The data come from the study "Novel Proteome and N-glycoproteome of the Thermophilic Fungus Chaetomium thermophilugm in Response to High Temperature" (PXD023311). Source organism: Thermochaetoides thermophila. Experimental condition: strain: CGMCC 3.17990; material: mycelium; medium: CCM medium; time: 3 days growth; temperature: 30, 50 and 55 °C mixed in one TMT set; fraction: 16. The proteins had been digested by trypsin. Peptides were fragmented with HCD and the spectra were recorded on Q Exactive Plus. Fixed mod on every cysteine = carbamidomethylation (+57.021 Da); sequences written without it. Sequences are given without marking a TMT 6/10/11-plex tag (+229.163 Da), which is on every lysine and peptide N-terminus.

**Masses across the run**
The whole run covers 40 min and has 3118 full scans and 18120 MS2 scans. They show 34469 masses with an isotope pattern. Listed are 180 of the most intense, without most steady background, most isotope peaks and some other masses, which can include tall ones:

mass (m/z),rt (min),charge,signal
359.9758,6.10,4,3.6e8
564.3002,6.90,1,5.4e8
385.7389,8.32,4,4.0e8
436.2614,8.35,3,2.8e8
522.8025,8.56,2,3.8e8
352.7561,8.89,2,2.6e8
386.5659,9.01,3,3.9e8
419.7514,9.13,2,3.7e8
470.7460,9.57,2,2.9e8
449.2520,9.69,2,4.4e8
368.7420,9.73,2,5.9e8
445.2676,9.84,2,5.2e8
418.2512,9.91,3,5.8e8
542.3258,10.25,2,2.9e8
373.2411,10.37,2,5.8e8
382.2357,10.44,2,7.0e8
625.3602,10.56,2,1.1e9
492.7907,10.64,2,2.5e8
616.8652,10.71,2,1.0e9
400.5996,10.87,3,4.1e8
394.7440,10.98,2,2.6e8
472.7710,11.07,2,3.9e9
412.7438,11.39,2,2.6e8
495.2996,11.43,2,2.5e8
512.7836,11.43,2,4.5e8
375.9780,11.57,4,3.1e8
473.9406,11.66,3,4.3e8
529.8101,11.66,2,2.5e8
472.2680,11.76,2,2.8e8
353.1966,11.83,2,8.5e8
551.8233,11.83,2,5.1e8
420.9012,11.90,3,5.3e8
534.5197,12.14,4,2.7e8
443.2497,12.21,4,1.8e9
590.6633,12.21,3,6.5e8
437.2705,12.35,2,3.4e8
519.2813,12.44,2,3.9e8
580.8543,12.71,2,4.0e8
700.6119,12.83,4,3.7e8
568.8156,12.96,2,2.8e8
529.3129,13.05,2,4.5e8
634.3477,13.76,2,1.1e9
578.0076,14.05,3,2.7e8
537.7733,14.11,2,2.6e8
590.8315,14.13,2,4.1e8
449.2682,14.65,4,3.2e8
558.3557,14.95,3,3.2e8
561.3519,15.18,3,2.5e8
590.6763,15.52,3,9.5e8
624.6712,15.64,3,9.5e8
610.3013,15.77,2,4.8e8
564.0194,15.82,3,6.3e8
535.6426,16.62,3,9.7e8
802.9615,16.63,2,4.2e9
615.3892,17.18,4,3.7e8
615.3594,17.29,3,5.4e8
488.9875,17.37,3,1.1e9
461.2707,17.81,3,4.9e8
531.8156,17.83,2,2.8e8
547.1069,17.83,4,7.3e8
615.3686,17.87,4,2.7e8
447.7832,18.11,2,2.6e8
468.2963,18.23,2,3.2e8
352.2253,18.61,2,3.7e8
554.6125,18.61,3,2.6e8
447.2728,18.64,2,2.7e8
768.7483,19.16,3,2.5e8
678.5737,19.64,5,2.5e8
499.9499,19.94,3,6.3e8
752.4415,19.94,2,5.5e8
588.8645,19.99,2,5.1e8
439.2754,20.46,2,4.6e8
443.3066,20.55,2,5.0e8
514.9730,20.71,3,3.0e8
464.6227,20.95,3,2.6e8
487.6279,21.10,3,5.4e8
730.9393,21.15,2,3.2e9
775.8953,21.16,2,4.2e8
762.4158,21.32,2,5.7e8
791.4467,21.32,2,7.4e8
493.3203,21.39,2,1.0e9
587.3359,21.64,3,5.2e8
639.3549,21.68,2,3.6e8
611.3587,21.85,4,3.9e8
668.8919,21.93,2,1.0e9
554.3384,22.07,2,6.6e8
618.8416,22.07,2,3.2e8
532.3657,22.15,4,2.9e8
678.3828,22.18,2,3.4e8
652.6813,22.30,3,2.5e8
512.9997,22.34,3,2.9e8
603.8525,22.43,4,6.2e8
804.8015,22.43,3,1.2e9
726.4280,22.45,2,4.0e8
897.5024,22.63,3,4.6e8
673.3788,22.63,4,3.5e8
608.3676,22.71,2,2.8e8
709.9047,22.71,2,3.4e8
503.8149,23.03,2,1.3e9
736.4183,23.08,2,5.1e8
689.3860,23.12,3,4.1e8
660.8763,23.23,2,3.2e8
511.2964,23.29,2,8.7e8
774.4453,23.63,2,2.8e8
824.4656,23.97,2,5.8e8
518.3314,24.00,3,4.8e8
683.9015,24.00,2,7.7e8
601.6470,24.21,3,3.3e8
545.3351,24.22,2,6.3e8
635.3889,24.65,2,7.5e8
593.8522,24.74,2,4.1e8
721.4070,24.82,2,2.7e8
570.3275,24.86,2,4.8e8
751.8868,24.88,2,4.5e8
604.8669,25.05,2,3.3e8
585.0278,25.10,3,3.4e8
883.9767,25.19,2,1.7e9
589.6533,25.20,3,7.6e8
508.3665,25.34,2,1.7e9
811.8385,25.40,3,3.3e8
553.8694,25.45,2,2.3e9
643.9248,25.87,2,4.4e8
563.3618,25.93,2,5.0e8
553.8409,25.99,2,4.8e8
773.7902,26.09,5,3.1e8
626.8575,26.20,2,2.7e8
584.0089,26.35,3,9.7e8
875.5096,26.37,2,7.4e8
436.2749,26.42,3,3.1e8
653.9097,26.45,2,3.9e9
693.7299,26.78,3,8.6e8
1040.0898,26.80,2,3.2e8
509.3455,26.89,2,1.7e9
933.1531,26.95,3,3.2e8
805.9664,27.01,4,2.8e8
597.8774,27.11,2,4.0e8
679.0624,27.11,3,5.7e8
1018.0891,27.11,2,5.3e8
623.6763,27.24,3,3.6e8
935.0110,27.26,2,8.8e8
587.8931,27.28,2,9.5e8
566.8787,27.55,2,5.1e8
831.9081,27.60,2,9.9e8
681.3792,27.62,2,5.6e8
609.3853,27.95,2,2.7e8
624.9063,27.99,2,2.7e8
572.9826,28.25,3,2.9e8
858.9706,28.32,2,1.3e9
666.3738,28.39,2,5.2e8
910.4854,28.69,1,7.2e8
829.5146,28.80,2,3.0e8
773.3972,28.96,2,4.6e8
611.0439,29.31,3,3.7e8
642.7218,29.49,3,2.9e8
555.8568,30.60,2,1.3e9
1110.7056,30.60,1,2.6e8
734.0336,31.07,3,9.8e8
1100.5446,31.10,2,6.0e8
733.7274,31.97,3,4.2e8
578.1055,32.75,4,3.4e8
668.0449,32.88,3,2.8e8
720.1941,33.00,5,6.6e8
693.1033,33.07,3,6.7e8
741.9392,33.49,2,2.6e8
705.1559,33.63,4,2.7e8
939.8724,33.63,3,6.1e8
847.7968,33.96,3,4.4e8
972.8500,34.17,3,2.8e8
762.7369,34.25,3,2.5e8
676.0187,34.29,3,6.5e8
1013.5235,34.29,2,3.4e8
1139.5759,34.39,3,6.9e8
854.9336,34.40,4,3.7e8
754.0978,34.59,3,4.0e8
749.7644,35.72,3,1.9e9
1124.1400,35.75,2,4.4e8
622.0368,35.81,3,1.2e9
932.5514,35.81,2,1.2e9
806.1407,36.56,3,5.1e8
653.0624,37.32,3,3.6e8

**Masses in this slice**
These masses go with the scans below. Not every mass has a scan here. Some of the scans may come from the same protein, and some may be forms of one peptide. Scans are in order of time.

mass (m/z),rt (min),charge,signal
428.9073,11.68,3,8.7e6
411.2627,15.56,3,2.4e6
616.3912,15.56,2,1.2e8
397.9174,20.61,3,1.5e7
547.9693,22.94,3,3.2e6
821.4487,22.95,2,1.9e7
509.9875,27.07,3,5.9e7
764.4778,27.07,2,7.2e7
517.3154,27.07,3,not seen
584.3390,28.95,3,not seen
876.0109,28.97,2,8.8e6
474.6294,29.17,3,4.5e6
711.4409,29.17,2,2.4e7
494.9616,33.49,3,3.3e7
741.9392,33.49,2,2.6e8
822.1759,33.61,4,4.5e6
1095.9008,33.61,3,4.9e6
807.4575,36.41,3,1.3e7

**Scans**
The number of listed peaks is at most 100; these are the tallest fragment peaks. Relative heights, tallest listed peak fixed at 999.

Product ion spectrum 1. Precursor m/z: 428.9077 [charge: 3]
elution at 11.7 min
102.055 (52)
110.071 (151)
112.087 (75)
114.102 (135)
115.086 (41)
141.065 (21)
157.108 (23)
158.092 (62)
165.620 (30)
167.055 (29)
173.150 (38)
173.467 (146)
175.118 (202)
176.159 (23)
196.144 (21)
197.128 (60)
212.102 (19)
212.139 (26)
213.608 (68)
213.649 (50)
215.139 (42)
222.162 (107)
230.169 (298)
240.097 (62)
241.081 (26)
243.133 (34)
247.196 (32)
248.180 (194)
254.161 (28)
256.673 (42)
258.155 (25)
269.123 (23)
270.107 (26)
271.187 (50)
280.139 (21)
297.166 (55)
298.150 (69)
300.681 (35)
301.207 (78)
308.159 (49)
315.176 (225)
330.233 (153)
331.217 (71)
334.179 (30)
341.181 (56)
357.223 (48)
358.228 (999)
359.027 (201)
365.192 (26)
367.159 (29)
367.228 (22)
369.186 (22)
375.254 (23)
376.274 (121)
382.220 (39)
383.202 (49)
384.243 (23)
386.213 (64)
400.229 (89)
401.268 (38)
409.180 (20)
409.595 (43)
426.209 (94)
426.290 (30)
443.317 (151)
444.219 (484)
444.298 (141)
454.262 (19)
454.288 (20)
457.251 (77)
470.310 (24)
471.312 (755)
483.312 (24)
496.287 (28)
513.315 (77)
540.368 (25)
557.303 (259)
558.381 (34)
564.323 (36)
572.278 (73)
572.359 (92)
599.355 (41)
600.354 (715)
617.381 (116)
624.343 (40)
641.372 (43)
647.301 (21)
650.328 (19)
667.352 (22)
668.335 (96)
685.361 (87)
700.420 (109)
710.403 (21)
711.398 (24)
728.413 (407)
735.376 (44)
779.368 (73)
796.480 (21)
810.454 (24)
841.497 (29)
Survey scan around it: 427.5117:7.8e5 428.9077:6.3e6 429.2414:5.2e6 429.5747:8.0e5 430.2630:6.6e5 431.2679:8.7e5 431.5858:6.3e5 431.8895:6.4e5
Top candidate: unassigned

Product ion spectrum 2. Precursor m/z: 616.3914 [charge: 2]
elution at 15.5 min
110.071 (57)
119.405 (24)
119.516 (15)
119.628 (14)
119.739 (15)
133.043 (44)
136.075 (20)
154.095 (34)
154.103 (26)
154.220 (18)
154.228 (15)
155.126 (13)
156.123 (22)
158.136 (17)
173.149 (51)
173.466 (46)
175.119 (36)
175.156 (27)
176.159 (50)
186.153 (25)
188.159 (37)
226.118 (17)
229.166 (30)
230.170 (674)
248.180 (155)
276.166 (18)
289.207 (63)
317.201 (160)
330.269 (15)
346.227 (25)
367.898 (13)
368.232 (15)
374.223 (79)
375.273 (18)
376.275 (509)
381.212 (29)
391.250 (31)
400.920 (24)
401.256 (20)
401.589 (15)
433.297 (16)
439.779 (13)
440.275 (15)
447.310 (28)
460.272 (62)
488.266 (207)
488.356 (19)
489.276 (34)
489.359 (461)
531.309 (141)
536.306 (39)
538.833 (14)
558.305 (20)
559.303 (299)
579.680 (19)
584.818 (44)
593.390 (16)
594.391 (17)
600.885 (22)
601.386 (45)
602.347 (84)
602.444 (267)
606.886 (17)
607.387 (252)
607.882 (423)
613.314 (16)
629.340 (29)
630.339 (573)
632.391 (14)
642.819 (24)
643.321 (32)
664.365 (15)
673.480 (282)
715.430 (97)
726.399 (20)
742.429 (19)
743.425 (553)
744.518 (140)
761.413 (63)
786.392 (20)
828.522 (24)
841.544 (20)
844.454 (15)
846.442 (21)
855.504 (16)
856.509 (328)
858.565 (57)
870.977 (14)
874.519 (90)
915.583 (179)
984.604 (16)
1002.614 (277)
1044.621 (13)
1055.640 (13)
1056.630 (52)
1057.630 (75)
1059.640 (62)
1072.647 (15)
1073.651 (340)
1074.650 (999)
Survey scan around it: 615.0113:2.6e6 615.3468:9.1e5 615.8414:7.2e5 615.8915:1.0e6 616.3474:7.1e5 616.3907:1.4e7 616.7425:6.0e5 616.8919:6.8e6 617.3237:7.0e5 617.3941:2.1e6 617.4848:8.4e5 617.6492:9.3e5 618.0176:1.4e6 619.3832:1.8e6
Top candidate: SGNAAILK (prob. 99%)
Source protein: glutamate-5-semialdehyde dehydrogenase (CTHT_0051500, G0SDE5, Chaetomium thermophilum)
Fragment annotation:
mz,ion
230.17,cleaved tag
289.21,a1
317.20,b1
346.23,a2
374.22,b2
376.28,y1
460.27,a3
488.27,b3
489.36,y2
531.31,a4
559.30,b4
602.35,a5
602.44,y3
607.39,parent-H2O++
607.88,parent-NH3++
613.31,b5-NH3
630.34,b5
673.48,y4
715.43,a6
726.40,b6-NH3
743.43,b6
744.52,y5
856.51,b7
858.57,y6
915.58,y7

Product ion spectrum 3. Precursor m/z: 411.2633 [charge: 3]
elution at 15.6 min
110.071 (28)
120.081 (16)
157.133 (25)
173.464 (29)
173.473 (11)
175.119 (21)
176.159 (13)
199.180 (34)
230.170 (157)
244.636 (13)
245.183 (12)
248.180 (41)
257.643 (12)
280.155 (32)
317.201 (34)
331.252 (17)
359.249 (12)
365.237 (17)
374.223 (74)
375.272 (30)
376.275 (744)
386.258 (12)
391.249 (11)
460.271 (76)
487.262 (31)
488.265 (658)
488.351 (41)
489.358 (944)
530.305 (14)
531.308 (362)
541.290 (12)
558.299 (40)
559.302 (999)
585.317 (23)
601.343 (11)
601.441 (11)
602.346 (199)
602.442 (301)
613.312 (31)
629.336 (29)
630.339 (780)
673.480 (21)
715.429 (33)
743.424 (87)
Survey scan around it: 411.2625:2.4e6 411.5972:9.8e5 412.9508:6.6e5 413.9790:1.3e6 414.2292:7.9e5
Same neutral mass as scan 2, in a different charge state and at about the same time. The peaks in common include that scan's b3, b4, b5, b6, y1, y2, y3 and y4.
Top candidate: SGNAAILK (prob. 99%)
Source protein: glutamate-5-semialdehyde dehydrogenase (CTHT_0051500, G0SDE5, Chaetomium thermophilum)
Fragment annotation:
mz,ion
230.17,cleaved tag
245.18,y2++
317.20,b1
359.25,y1-NH3
374.22,b2
376.28,y1
460.27,a3
488.27,b3
489.36,y2
531.31,a4
541.29,b4-H2O
559.30,b4
602.35,a5
602.44,y3
613.31,b5-NH3
630.34,b5
673.48,y4
715.43,a6
743.42,b6

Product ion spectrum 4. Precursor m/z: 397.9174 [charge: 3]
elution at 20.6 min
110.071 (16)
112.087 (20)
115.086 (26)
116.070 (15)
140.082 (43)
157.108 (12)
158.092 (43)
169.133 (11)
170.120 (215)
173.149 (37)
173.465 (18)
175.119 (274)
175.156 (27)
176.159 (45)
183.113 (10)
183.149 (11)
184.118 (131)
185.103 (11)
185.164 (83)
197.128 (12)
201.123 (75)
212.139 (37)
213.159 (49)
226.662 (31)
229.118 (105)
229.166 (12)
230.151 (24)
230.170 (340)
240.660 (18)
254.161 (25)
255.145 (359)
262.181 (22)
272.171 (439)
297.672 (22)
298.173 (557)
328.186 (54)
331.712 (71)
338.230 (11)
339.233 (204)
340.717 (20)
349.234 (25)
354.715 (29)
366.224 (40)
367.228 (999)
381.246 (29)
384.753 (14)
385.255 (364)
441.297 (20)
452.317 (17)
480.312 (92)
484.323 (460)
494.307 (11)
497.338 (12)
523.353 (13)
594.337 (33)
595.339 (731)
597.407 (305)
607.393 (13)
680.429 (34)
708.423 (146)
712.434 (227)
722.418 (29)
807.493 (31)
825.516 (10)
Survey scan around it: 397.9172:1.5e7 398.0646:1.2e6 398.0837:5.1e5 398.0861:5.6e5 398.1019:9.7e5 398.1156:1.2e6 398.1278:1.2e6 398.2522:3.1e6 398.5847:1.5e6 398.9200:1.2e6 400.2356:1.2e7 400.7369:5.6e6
Top candidate: HIDLVIPR (prob. 99%)
Source protein: glutamate-5-semialdehyde dehydrogenase (CTHT_0051500, G0SDE5, Chaetomium thermophilum)
Fragment annotation:
mz,ion
110.07,Imm-H
112.09,Imm-R-NH3
157.11,y1-H2O
158.09,y1-NH3
175.12,y1
184.12,b1++
185.16,internal-LV-CO
201.12,internal-ID-CO
213.16,internal-LV
229.12,internal-ID
230.17,cleaved tag
240.66,b2++
254.16,y2-H2O
255.15,y2-NH3
272.17,y2
298.17,b3++
328.19,internal-DLV
339.23,a1
354.72,b4++
367.23,b1
385.26,y3
452.32,a2
480.31,b2
484.32,y4
595.34,b3
597.41,y5
680.43,a4
708.42,b4
712.43,y6
807.49,b5
825.52,y7

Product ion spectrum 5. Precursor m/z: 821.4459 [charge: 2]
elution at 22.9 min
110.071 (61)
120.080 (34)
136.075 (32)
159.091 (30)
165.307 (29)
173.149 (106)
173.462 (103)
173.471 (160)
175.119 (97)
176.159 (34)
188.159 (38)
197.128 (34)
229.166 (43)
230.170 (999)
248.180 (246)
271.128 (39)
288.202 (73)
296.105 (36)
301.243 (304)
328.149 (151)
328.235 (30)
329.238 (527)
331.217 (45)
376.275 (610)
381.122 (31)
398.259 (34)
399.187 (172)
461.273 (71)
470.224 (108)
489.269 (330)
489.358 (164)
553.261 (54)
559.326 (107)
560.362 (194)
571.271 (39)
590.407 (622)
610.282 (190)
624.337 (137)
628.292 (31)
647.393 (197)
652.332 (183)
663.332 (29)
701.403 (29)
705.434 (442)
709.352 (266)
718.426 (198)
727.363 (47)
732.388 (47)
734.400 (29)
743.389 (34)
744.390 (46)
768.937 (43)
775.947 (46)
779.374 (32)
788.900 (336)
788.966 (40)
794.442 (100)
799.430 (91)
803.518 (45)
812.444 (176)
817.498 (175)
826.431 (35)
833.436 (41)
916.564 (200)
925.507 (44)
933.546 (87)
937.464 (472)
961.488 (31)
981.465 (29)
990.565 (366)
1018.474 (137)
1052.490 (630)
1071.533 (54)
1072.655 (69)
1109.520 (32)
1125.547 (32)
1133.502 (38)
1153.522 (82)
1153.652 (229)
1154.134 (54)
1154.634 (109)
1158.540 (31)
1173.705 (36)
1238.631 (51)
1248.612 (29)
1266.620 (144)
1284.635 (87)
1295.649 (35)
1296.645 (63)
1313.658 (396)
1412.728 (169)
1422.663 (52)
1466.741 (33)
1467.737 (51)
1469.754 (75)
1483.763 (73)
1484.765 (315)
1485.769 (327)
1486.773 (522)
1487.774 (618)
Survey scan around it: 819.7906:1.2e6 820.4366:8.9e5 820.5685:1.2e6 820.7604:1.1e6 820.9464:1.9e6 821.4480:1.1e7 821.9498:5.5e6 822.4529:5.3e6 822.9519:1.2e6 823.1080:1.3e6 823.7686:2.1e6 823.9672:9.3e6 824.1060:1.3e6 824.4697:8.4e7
Top candidate: VCYGIDDTLK (prob. 99%)
Source protein: Eukaryotic peptide chain release factor subunit 1-like protein (CTHT_0023060, G0S4P5, Chaetomium thermophilum)
Fragment annotation:
mz,ion
136.08,Imm-Y
230.17,cleaved tag
301.24,a1
329.24,b1
376.28,y1
381.12,internal-CYG
461.27,a2
489.27,b2
489.36,y2
590.41,y3
624.34,a3
652.33,b3
705.43,y4
709.35,b4
812.44,parent-H2O++
933.55,y6
937.46,b6
990.57,y7
1052.49,b7
1238.63,a9
1248.61,b9-H2O
1266.62,b9
1295.65,y9-H2O
1313.66,y9

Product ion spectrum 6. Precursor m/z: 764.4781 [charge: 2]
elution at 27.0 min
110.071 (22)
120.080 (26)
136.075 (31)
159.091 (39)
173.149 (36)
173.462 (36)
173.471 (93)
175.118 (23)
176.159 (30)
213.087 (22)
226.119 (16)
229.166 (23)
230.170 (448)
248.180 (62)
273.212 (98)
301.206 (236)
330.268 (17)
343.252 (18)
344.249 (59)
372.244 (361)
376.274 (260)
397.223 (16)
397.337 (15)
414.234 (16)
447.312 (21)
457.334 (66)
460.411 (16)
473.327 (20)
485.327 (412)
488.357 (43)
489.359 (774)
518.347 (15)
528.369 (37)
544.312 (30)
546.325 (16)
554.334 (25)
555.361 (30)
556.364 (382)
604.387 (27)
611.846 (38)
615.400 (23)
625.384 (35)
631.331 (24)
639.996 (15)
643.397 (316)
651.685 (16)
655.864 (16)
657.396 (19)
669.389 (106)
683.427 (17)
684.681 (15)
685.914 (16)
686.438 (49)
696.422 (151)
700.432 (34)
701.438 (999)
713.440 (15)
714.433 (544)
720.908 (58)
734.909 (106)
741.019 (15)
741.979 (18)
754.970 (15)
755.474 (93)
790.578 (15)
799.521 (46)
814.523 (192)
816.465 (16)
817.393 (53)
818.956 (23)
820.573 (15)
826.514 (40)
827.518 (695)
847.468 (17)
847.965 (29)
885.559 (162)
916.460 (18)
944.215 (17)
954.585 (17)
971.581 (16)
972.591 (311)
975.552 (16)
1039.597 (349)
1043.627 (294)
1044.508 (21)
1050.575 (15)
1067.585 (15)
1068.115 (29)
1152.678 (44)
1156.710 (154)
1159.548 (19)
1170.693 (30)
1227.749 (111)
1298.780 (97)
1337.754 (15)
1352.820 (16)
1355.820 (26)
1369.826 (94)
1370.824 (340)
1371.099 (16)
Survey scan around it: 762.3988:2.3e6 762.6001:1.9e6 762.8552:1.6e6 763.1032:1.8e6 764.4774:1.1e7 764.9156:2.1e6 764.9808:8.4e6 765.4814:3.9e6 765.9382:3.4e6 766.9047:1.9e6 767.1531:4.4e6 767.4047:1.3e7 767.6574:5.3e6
Top candidate: AALASALPDLK (prob. 99%)
Source protein: glutamate-5-semialdehyde dehydrogenase (CTHT_0051500, G0SDE5, Chaetomium thermophilum)
Fragment annotation:
mz,ion
213.09,internal-PD
230.17,cleaved tag
273.21,a1
301.21,b1
344.25,a2
372.24,b2
376.27,y1
457.33,a3
485.33,b3
489.36,y2
528.37,a4
556.36,b4
604.39,y3
615.40,a5
625.38,b5-H2O
643.40,b5
683.43,y4-H2O
686.44,a6
696.42,b6-H2O
701.44,y4
714.43,b6
755.47,parent-H2O++
799.52,a7
814.52,y5
827.52,b7
885.56,y6
954.59,y7-H2O
972.59,y7
1039.60,b9
1043.63,y8
1152.68,b10
1156.71,y9
1227.75,y10

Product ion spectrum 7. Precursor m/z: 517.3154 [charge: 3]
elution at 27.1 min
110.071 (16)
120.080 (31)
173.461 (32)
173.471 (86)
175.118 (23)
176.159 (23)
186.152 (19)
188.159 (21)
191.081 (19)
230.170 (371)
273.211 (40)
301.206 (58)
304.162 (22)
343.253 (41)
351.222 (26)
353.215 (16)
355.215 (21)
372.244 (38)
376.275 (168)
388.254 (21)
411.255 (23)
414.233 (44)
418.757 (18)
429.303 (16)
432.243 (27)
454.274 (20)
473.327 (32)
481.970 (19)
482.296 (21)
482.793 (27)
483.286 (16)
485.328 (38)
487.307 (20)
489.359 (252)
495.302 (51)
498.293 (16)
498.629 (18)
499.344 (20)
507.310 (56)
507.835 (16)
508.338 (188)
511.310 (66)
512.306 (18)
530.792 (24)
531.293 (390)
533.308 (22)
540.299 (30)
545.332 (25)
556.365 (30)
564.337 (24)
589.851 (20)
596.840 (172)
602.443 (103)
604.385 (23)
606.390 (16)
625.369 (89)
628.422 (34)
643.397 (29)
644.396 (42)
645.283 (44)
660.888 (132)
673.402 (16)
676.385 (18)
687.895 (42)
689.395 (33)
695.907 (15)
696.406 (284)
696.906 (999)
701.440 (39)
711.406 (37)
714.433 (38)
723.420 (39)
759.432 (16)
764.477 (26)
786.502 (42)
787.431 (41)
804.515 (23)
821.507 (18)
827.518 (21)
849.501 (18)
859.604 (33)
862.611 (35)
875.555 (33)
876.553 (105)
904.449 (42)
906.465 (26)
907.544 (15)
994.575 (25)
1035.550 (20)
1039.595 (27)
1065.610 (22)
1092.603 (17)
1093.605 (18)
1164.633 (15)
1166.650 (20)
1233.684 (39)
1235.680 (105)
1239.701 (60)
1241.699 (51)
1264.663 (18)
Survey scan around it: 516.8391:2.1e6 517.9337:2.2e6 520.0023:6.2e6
Top candidate: no reliable match

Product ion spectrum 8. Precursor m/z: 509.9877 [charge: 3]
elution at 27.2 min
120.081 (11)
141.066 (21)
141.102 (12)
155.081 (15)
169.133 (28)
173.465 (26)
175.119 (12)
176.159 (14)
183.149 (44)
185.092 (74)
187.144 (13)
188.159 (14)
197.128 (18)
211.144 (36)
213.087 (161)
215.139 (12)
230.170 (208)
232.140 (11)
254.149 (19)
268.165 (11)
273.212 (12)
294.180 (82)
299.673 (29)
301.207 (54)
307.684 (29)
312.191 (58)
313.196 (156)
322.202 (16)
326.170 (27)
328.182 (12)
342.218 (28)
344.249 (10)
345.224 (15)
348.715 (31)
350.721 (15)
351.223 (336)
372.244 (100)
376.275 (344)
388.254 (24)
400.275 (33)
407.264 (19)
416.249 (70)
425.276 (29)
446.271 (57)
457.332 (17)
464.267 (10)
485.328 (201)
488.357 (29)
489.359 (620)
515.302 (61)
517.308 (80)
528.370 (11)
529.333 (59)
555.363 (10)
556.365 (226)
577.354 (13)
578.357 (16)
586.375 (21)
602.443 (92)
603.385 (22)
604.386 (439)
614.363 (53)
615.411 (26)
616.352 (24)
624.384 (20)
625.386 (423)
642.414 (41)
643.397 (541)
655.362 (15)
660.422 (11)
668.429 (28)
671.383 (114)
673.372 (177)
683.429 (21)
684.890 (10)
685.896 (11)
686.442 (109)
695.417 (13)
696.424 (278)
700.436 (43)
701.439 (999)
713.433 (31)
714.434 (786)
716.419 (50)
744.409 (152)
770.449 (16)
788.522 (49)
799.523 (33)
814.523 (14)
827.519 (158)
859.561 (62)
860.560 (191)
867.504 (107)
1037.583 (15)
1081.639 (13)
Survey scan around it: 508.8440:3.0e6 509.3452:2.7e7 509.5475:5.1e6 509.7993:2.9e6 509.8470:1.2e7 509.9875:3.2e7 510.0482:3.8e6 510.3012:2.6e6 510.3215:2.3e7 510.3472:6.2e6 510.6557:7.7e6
The same neutral mass as scan 6, in a different charge state and at about the same time. Recurring here: that scan's b5, b6, b7, y1, y2, y3, y4 and y5.
Top candidate: AALASALPDLK (prob. 99%)
Source protein: glutamate-5-semialdehyde dehydrogenase (CTHT_0051500, G0SDE5, Chaetomium thermophilum)
Fragment annotation:
mz,ion
183.15,internal-LP-CO
185.09,internal-PD-CO
211.14,internal-LP
213.09,internal-PD
230.17,cleaved tag
273.21,a1
294.18,y3-NH3++
301.21,b1
326.17,internal-LPD
342.22,y4-H2O++
344.25,a2
351.22,y4++
372.24,b2
376.28,y1
457.33,a3
485.33,b3
489.36,y2
528.37,a4
556.37,b4
586.38,y3-H2O
604.39,y3
625.39,b5-H2O
643.40,b5
683.43,y4-H2O
686.44,a6
696.42,b6-H2O
701.44,y4
714.43,b6
799.52,a7
814.52,y5
827.52,b7

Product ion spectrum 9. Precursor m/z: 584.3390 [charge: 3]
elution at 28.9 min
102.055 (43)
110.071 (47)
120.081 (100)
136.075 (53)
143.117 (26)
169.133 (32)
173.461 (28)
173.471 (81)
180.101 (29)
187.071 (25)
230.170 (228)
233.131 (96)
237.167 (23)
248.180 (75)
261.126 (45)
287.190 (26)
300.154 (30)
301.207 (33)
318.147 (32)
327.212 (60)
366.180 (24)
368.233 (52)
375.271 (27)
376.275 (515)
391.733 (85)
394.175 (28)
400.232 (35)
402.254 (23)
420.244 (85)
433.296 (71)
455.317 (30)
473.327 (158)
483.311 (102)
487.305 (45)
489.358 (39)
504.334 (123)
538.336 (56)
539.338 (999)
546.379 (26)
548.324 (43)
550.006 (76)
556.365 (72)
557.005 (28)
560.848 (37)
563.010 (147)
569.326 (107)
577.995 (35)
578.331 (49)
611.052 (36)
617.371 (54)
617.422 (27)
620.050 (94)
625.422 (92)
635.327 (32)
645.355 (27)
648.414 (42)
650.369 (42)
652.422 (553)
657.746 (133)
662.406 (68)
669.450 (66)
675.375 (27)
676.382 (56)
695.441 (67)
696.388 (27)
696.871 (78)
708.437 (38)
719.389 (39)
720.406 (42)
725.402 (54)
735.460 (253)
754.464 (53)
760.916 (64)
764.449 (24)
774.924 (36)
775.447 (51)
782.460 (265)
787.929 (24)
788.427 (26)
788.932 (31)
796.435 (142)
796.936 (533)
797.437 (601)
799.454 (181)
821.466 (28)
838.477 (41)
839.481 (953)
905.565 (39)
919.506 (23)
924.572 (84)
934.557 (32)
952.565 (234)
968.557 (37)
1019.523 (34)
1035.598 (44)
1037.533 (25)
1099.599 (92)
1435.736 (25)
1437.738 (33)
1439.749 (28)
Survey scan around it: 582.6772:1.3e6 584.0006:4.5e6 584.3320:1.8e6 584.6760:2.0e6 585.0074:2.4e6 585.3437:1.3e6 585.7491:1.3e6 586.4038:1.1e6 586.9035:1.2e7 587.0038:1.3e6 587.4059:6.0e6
Top candidate: GPVGLEGLM[Oxidation]IYK (prob. 90%)
Source protein: glutamate-5-semialdehyde dehydrogenase (CTHT_0051500, G0SDE5, Chaetomium thermophilum)
Fragment annotation:
mz,ion
102.06,Imm-E
136.08,Imm-Y
187.07,internal-EG
230.17,cleaved tag
233.13,internal-LM[Oxidation]-CO
261.13,internal-LM[Oxidation]
287.19,b1
300.15,internal-GLE
318.15,internal-GLM[Oxidation]
368.23,y4-CH4SO++
376.28,y1
400.23,y4++
455.32,a3
483.31,b3
539.34,y2
563.01,parent-CH4SO+++
652.42,y3
735.46,y4-CH4SO
754.46,a6
764.45,b6-H2O
782.46,b6
799.45,y4
821.47,b7-H2O
839.48,b7
905.57,y6-CH4SO
924.57,a8
934.56,b8-H2O
952.57,b8
1035.60,b9-CH4SO
1099.60,b9

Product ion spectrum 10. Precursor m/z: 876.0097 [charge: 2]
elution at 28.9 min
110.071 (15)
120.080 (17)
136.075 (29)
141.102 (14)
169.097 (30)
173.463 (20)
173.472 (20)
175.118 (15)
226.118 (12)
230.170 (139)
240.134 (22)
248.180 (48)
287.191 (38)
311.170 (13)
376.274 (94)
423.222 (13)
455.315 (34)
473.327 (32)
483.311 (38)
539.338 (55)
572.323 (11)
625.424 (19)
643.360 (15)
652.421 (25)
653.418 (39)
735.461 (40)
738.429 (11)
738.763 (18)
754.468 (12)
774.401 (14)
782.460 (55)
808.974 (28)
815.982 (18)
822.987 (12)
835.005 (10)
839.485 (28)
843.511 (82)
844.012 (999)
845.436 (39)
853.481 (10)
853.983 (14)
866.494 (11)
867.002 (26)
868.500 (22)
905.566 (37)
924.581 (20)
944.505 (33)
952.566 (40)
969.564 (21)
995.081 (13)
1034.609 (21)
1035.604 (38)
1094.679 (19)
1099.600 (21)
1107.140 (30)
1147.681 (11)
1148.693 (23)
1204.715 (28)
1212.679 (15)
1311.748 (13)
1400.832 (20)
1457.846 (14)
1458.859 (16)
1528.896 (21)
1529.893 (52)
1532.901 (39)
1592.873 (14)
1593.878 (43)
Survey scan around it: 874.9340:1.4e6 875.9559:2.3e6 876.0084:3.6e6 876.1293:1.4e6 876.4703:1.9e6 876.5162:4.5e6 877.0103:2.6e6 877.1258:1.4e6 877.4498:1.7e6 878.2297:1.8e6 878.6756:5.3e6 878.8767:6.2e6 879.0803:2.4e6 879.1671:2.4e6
Same neutral mass as scan 9, at another charge and at about the same time. Shared peaks include that scan's b3, b6, b7, b8, b9, y1, y2 and y3.
Top candidate: GPVGLEGLM[Oxidation]IYK (prob. 99%)
Source protein: glutamate-5-semialdehyde dehydrogenase (CTHT_0051500, G0SDE5, Chaetomium thermophilum)
Fragment annotation:
mz,ion
136.08,Imm-Y
230.17,cleaved tag
287.19,b1
376.27,y1
455.32,a3
483.31,b3
539.34,y2
625.42,a5
652.42,y3
653.42,b5
735.46,y4-CH4SO
754.47,a6
782.46,b6
839.49,b7
844.01,parent-CH4SO++
867.00,parent-H2O++
905.57,y6-CH4SO
952.57,b8
969.56,y6
1034.61,y7-CH4SO
1035.60,b9-CH4SO
1099.60,b9
1148.69,b10-CH4SO
1204.72,y9-CH4SO
1212.68,b10
1311.75,b11-CH4SO
1400.83,y11-CH4SO

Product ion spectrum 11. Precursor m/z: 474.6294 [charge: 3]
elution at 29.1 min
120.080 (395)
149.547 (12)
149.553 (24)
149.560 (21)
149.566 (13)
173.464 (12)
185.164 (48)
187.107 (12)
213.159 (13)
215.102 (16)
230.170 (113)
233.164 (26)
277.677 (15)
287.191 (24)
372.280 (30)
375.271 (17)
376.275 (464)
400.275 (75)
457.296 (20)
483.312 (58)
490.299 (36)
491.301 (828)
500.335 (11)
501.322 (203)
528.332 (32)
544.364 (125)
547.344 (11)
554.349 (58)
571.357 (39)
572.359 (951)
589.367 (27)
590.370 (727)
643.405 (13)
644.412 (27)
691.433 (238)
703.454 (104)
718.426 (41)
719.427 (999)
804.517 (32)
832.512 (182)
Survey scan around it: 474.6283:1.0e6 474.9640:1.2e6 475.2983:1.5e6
Top candidate: GITAFIVDK (prob. 99%)
Source protein: Short/branched chain specific acyl-CoA dehydrogenase, mitochondrial (CTHT_0037110, G0S7P9, Chaetomium thermophilum)
Fragment annotation:
mz,ion
120.08,Imm-F
185.16,internal-IV-CO
187.11,internal-VD-CO
213.16,internal-IV
215.10,internal-VD
230.17,cleaved tag
287.19,b1
372.28,a2
376.28,y1
400.28,b2
483.31,b3-H2O
491.30,y2
501.32,b3
544.36,a4
554.35,b4-H2O
572.36,b4
590.37,y3
691.43,a5
703.45,y4
719.43,b5
804.52,a6
832.51,b6

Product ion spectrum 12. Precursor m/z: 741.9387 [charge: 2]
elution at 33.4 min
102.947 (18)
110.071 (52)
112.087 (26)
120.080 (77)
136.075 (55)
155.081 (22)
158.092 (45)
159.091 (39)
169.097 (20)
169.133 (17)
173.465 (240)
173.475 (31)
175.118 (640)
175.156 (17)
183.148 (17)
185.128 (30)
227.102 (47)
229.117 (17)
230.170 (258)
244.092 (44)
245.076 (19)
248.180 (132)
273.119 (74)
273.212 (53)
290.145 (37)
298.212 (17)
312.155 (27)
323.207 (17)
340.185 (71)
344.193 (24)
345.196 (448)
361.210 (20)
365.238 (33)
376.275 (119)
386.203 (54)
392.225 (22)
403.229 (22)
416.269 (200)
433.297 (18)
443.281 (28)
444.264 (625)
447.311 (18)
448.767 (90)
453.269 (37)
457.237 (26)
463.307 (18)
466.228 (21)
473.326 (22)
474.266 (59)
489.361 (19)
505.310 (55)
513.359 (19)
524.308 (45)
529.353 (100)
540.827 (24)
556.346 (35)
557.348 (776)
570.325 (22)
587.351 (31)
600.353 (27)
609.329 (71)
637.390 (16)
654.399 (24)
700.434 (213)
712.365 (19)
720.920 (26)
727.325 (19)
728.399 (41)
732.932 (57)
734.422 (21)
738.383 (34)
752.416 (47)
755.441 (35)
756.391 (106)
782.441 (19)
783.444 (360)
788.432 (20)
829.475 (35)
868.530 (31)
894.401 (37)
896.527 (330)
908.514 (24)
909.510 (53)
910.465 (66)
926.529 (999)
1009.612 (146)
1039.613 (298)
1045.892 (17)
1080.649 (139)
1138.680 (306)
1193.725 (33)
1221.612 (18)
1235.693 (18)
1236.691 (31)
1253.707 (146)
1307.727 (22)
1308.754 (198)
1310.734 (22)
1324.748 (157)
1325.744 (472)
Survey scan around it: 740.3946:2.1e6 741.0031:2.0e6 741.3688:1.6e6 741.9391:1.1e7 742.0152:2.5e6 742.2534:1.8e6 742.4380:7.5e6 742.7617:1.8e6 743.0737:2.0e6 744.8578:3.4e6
Top candidate: DVIPELLALDR (prob. 99%)
Source protein: glutamate-5-semialdehyde dehydrogenase (CTHT_0051500, G0SDE5, Chaetomium thermophilum)
Fragment annotation:
mz,ion
112.09,Imm-R-NH3
158.09,y1-NH3
175.12,y1
185.13,internal-LA
227.10,internal-PE
229.12,internal-LD
230.17,cleaved tag
273.12,y2-NH3
290.15,y2
298.21,internal-LLA
340.19,internal-IPE
345.20,b1
386.20,y3-NH3
403.23,y3
416.27,a2
444.26,b2
453.27,internal-IPEL
457.24,y4-NH3
474.27,y4
524.31,internal-PELLA
529.35,a3
557.35,b3
570.33,y5-NH3
587.35,y5
637.39,internal-PELLAL
654.40,b4
700.43,y6
732.93,parent-H2O++
783.44,b5
829.48,y7
868.53,a6
896.53,b6
908.51,y8-H2O
909.51,y8-NH3
926.53,y8
1009.61,b7
1039.61,y9
1080.65,b8
1138.68,y10
1193.73,b9
1308.75,b10

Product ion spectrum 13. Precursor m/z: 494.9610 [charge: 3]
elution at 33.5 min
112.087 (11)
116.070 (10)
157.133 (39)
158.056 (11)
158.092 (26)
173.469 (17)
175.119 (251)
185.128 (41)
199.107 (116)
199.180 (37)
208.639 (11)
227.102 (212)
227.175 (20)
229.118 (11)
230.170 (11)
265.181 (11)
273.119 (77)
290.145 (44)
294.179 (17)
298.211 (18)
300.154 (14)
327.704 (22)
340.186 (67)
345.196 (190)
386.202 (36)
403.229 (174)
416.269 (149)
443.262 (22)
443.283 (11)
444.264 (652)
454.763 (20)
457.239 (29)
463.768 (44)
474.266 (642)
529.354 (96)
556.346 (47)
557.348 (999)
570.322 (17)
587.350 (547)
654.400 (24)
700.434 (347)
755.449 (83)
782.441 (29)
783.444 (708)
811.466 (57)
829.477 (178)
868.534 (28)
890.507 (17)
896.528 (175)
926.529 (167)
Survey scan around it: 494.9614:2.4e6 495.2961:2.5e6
The same neutral mass as scan 12, at another charge and at about the same time. Recurring here: scan 12's y1, y2, y3, y4, y5, y6, y7 and y8.
Top candidate: DVIPELLALDR (prob. 99%)
Source protein: glutamate-5-semialdehyde dehydrogenase (CTHT_0051500, G0SDE5, Chaetomium thermophilum)
Fragment annotation:
mz,ion
112.09,Imm-R-NH3
157.13,internal-LA-CO
158.09,y1-NH3
175.12,y1
185.13,internal-LA
199.11,internal-PE-CO
199.18,internal-LL-CO
227.10,internal-PE
227.18,internal-LL
229.12,internal-LD
230.17,cleaved tag
273.12,y2-NH3
290.15,y2
294.18,y5++
298.21,internal-LLA
300.15,internal-ALD
340.19,internal-IPE
345.20,b1
386.20,y3-NH3
403.23,y3
416.27,a2
444.26,b2
454.76,y8-H2O++
457.24,y4-NH3
463.77,y8++
474.27,y4
529.35,a3
557.35,b3
570.32,y5-NH3
587.35,y5
654.40,b4
700.43,y6
755.45,a5
783.44,b5
811.47,y7-H2O
829.48,y7
868.53,a6
896.53,b6
926.53,y8

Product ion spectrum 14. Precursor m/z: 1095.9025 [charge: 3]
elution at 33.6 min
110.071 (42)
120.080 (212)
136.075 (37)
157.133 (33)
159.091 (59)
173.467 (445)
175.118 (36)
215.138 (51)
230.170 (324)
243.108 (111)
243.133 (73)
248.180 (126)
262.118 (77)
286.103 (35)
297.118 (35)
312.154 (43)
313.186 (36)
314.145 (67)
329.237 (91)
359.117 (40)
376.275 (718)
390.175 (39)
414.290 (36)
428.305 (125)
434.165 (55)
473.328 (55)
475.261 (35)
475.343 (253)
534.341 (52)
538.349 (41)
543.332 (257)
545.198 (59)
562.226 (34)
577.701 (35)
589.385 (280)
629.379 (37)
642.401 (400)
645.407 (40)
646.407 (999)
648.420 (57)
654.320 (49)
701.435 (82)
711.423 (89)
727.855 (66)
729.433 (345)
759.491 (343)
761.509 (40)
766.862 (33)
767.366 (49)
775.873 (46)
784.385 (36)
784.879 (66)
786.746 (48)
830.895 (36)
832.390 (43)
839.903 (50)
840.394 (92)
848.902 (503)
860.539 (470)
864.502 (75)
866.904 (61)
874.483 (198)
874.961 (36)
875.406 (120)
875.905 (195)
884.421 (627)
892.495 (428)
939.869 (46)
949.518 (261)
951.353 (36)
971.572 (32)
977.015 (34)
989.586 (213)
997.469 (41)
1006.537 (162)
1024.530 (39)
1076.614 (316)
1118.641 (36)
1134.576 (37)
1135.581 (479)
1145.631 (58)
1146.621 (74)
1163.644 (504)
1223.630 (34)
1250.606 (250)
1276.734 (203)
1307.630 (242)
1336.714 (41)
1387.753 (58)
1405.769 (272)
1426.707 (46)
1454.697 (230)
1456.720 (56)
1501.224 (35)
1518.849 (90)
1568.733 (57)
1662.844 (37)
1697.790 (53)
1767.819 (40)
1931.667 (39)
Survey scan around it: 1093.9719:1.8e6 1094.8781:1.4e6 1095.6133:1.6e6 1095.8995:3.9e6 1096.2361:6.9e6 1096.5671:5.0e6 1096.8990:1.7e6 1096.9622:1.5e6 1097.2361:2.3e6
Top candidate: VVDVSYGGEN[Deamidated]GFNQAIELSSETLGNVK (prob. 99%)
Source protein: Eukaryotic peptide chain release factor subunit 1-like protein (CTHT_0023060, G0S4P5, Chaetomium thermophilum)
Fragment annotation:
mz,ion
120.08,Imm-F
136.08,Imm-Y
215.14,internal-TL
230.17,cleaved tag
243.11,internal-NQ
243.13,internal-IE
262.12,internal-FN
313.19,internal-QAI
314.15,internal-NQA
329.24,b1
359.12,internal-GGEN[Deamidated]
376.28,y1
390.18,internal-FNQ
428.31,b2
434.17,internal-N[Deamidated]GFN
475.34,y2
543.33,b3
589.39,y3
629.38,y4-NH3
642.40,b4
646.41,y4
701.44,a5
711.42,b5-H2O
729.43,b5
759.49,y5
860.54,y6
864.50,a6
874.48,b6-H2O
892.50,b6
949.52,b7
971.57,y7-H2O
989.59,y7
1006.54,b8
1076.61,y8
1135.58,b9
1145.63,y9-H2O
1146.62,y9-NH3
1163.64,y9
1250.61,b10
1276.73,y10
1307.63,b11
1387.75,y11-H2O
1405.77,y11
1426.71,a12
1454.70,b12
1518.85,y12
1568.73,b13
1767.82,b15

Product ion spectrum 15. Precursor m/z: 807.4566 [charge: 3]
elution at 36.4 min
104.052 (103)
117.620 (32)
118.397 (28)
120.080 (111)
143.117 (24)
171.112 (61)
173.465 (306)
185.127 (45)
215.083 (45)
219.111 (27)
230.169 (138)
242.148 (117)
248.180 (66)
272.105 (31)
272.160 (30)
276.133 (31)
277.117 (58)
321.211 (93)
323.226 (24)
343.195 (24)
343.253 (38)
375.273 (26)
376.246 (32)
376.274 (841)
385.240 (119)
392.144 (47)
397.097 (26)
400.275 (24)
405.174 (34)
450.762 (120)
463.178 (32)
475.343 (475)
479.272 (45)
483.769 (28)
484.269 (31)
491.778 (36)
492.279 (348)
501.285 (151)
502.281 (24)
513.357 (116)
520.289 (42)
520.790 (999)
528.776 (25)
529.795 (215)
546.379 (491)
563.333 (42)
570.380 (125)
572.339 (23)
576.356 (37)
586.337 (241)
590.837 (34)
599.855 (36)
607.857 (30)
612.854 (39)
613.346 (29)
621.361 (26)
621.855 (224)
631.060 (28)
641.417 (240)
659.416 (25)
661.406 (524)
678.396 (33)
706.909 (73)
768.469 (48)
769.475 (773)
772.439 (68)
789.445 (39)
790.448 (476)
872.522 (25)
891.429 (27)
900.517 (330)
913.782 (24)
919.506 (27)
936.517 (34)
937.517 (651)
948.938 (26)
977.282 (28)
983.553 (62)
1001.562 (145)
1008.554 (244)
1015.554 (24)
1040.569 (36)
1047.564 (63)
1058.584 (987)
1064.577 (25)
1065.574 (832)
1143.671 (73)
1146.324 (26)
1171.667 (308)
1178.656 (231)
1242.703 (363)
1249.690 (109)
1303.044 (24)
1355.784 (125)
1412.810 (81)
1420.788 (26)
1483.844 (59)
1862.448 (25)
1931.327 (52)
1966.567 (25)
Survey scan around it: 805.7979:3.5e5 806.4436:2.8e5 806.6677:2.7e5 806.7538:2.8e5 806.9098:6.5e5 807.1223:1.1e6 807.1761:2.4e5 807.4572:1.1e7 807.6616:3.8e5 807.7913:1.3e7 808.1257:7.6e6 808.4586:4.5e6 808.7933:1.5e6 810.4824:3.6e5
Top candidate: IGIGAQMTGLALGAFEN[Deamidated]AVK (prob. 99%)
Source protein: Short/branched chain specific acyl-CoA dehydrogenase, mitochondrial (CTHT_0037110, G0S7P9, Chaetomium thermophilum)
Fragment annotation:
mz,ion
104.05,Imm-M
120.08,Imm-F
143.12,internal-GI-CO
171.11,internal-GI
185.13,internal-LA
219.11,internal-AF
230.17,cleaved tag
242.15,internal-IGA
272.16,internal-TGL
276.13,internal-GAF
277.12,internal-FE
343.20,internal-TGLA
343.25,b1
376.27,y1
392.14,internal-FEN[Deamidated]
400.28,b2
405.17,internal-GAFE
463.18,internal-AFEN[Deamidated]
475.34,y2
513.36,b3
546.38,y3
570.38,b4
641.42,b5
661.41,y4
769.48,b6
772.44,y5-H2O
790.45,y5
872.52,a7
900.52,b7
919.51,y6-H2O
937.52,y6
983.55,b8-H2O
1001.56,b8
1008.55,y7
1040.57,b9-H2O
1047.56,y8-H2O
1058.58,b9
1065.57,y8
1143.67,a10
1171.67,b10
1178.66,y9
1242.70,b11
1249.69,y10
1355.78,b12
1412.81,b13
1483.84,b14

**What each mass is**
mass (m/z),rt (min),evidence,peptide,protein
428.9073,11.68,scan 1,unknown,-
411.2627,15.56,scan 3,SGNAAILK,glutamate-5-semialdehyde dehydrogenase (G0SDE5)
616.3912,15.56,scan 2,SGNAAILK,glutamate-5-semialdehyde dehydrogenase (G0SDE5)
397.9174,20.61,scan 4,HIDLVIPR,glutamate-5-semialdehyde dehydrogenase (G0SDE5)
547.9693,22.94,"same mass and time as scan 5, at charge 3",VCYGIDDTLK,Eukaryotic peptide chain release factor subunit 1-like protein (G0S4P5)
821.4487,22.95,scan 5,VCYGIDDTLK,Eukaryotic peptide chain release factor subunit 1-like protein (G0S4P5)
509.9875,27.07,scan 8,AALASALPDLK,glutamate-5-semialdehyde dehydrogenase (G0SDE5)
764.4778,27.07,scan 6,AALASALPDLK,glutamate-5-semialdehyde dehydrogenase (G0SDE5)
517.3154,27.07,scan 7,unknown,-
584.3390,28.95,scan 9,GPVGLEGLM[Oxidation]IYK,glutamate-5-semialdehyde dehydrogenase (G0SDE5)
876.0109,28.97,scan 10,GPVGLEGLM[Oxidation]IYK,glutamate-5-semialdehyde dehydrogenase (G0SDE5)
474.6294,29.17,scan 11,GITAFIVDK,"Short/branched chain specific acyl-CoA dehydrogenase, mitochondrial (G0S7P9)"
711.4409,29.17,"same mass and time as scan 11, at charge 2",GITAFIVDK,"Short/branched chain specific acyl-CoA dehydrogenase, mitochondrial (G0S7P9)"
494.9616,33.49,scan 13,DVIPELLALDR,glutamate-5-semialdehyde dehydrogenase (G0SDE5)
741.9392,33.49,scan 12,DVIPELLALDR,glutamate-5-semialdehyde dehydrogenase (G0SDE5)
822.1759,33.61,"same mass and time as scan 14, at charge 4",VVDVSYGGEN[Deamidated]GFNQAIELSSETLGNVK,Eukaryotic peptide chain release factor subunit 1-like protein (G0S4P5)
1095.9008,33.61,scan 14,VVDVSYGGEN[Deamidated]GFNQAIELSSETLGNVK,Eukaryotic peptide chain release factor subunit 1-like protein (G0S4P5)
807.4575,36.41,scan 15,IGIGAQMTGLALGAFEN[Deamidated]AVK,"Short/branched chain specific acyl-CoA dehydrogenase, mitochondrial (G0S7P9)"

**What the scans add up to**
- Scans 2, 3, 4, 6, 8, 9, 10, 12 and 13: 5 peptides of glutamate-5-semialdehyde dehydrogenase (CTHT_0051500, G0SDE5, Chaetomium thermophilum). These scans cover residues 147-154, 191-209, 301-311 and 406-417 of its 447 residues.
- Scans 5 and 14: 2 peptides of Eukaryotic peptide chain release factor subunit 1-like protein (CTHT_0023060, G0S4P5, Chaetomium thermophilum). These scans cover residues 254-280 and 302-311 of its 434 residues.
- Scans 11 and 15: 2 peptides of Short/branched chain specific acyl-CoA dehydrogenase, mitochondrial (CTHT_0037110, G0S7P9, Chaetomium thermophilum). These scans cover residues 232-240 and 296-315 of its 436 residues.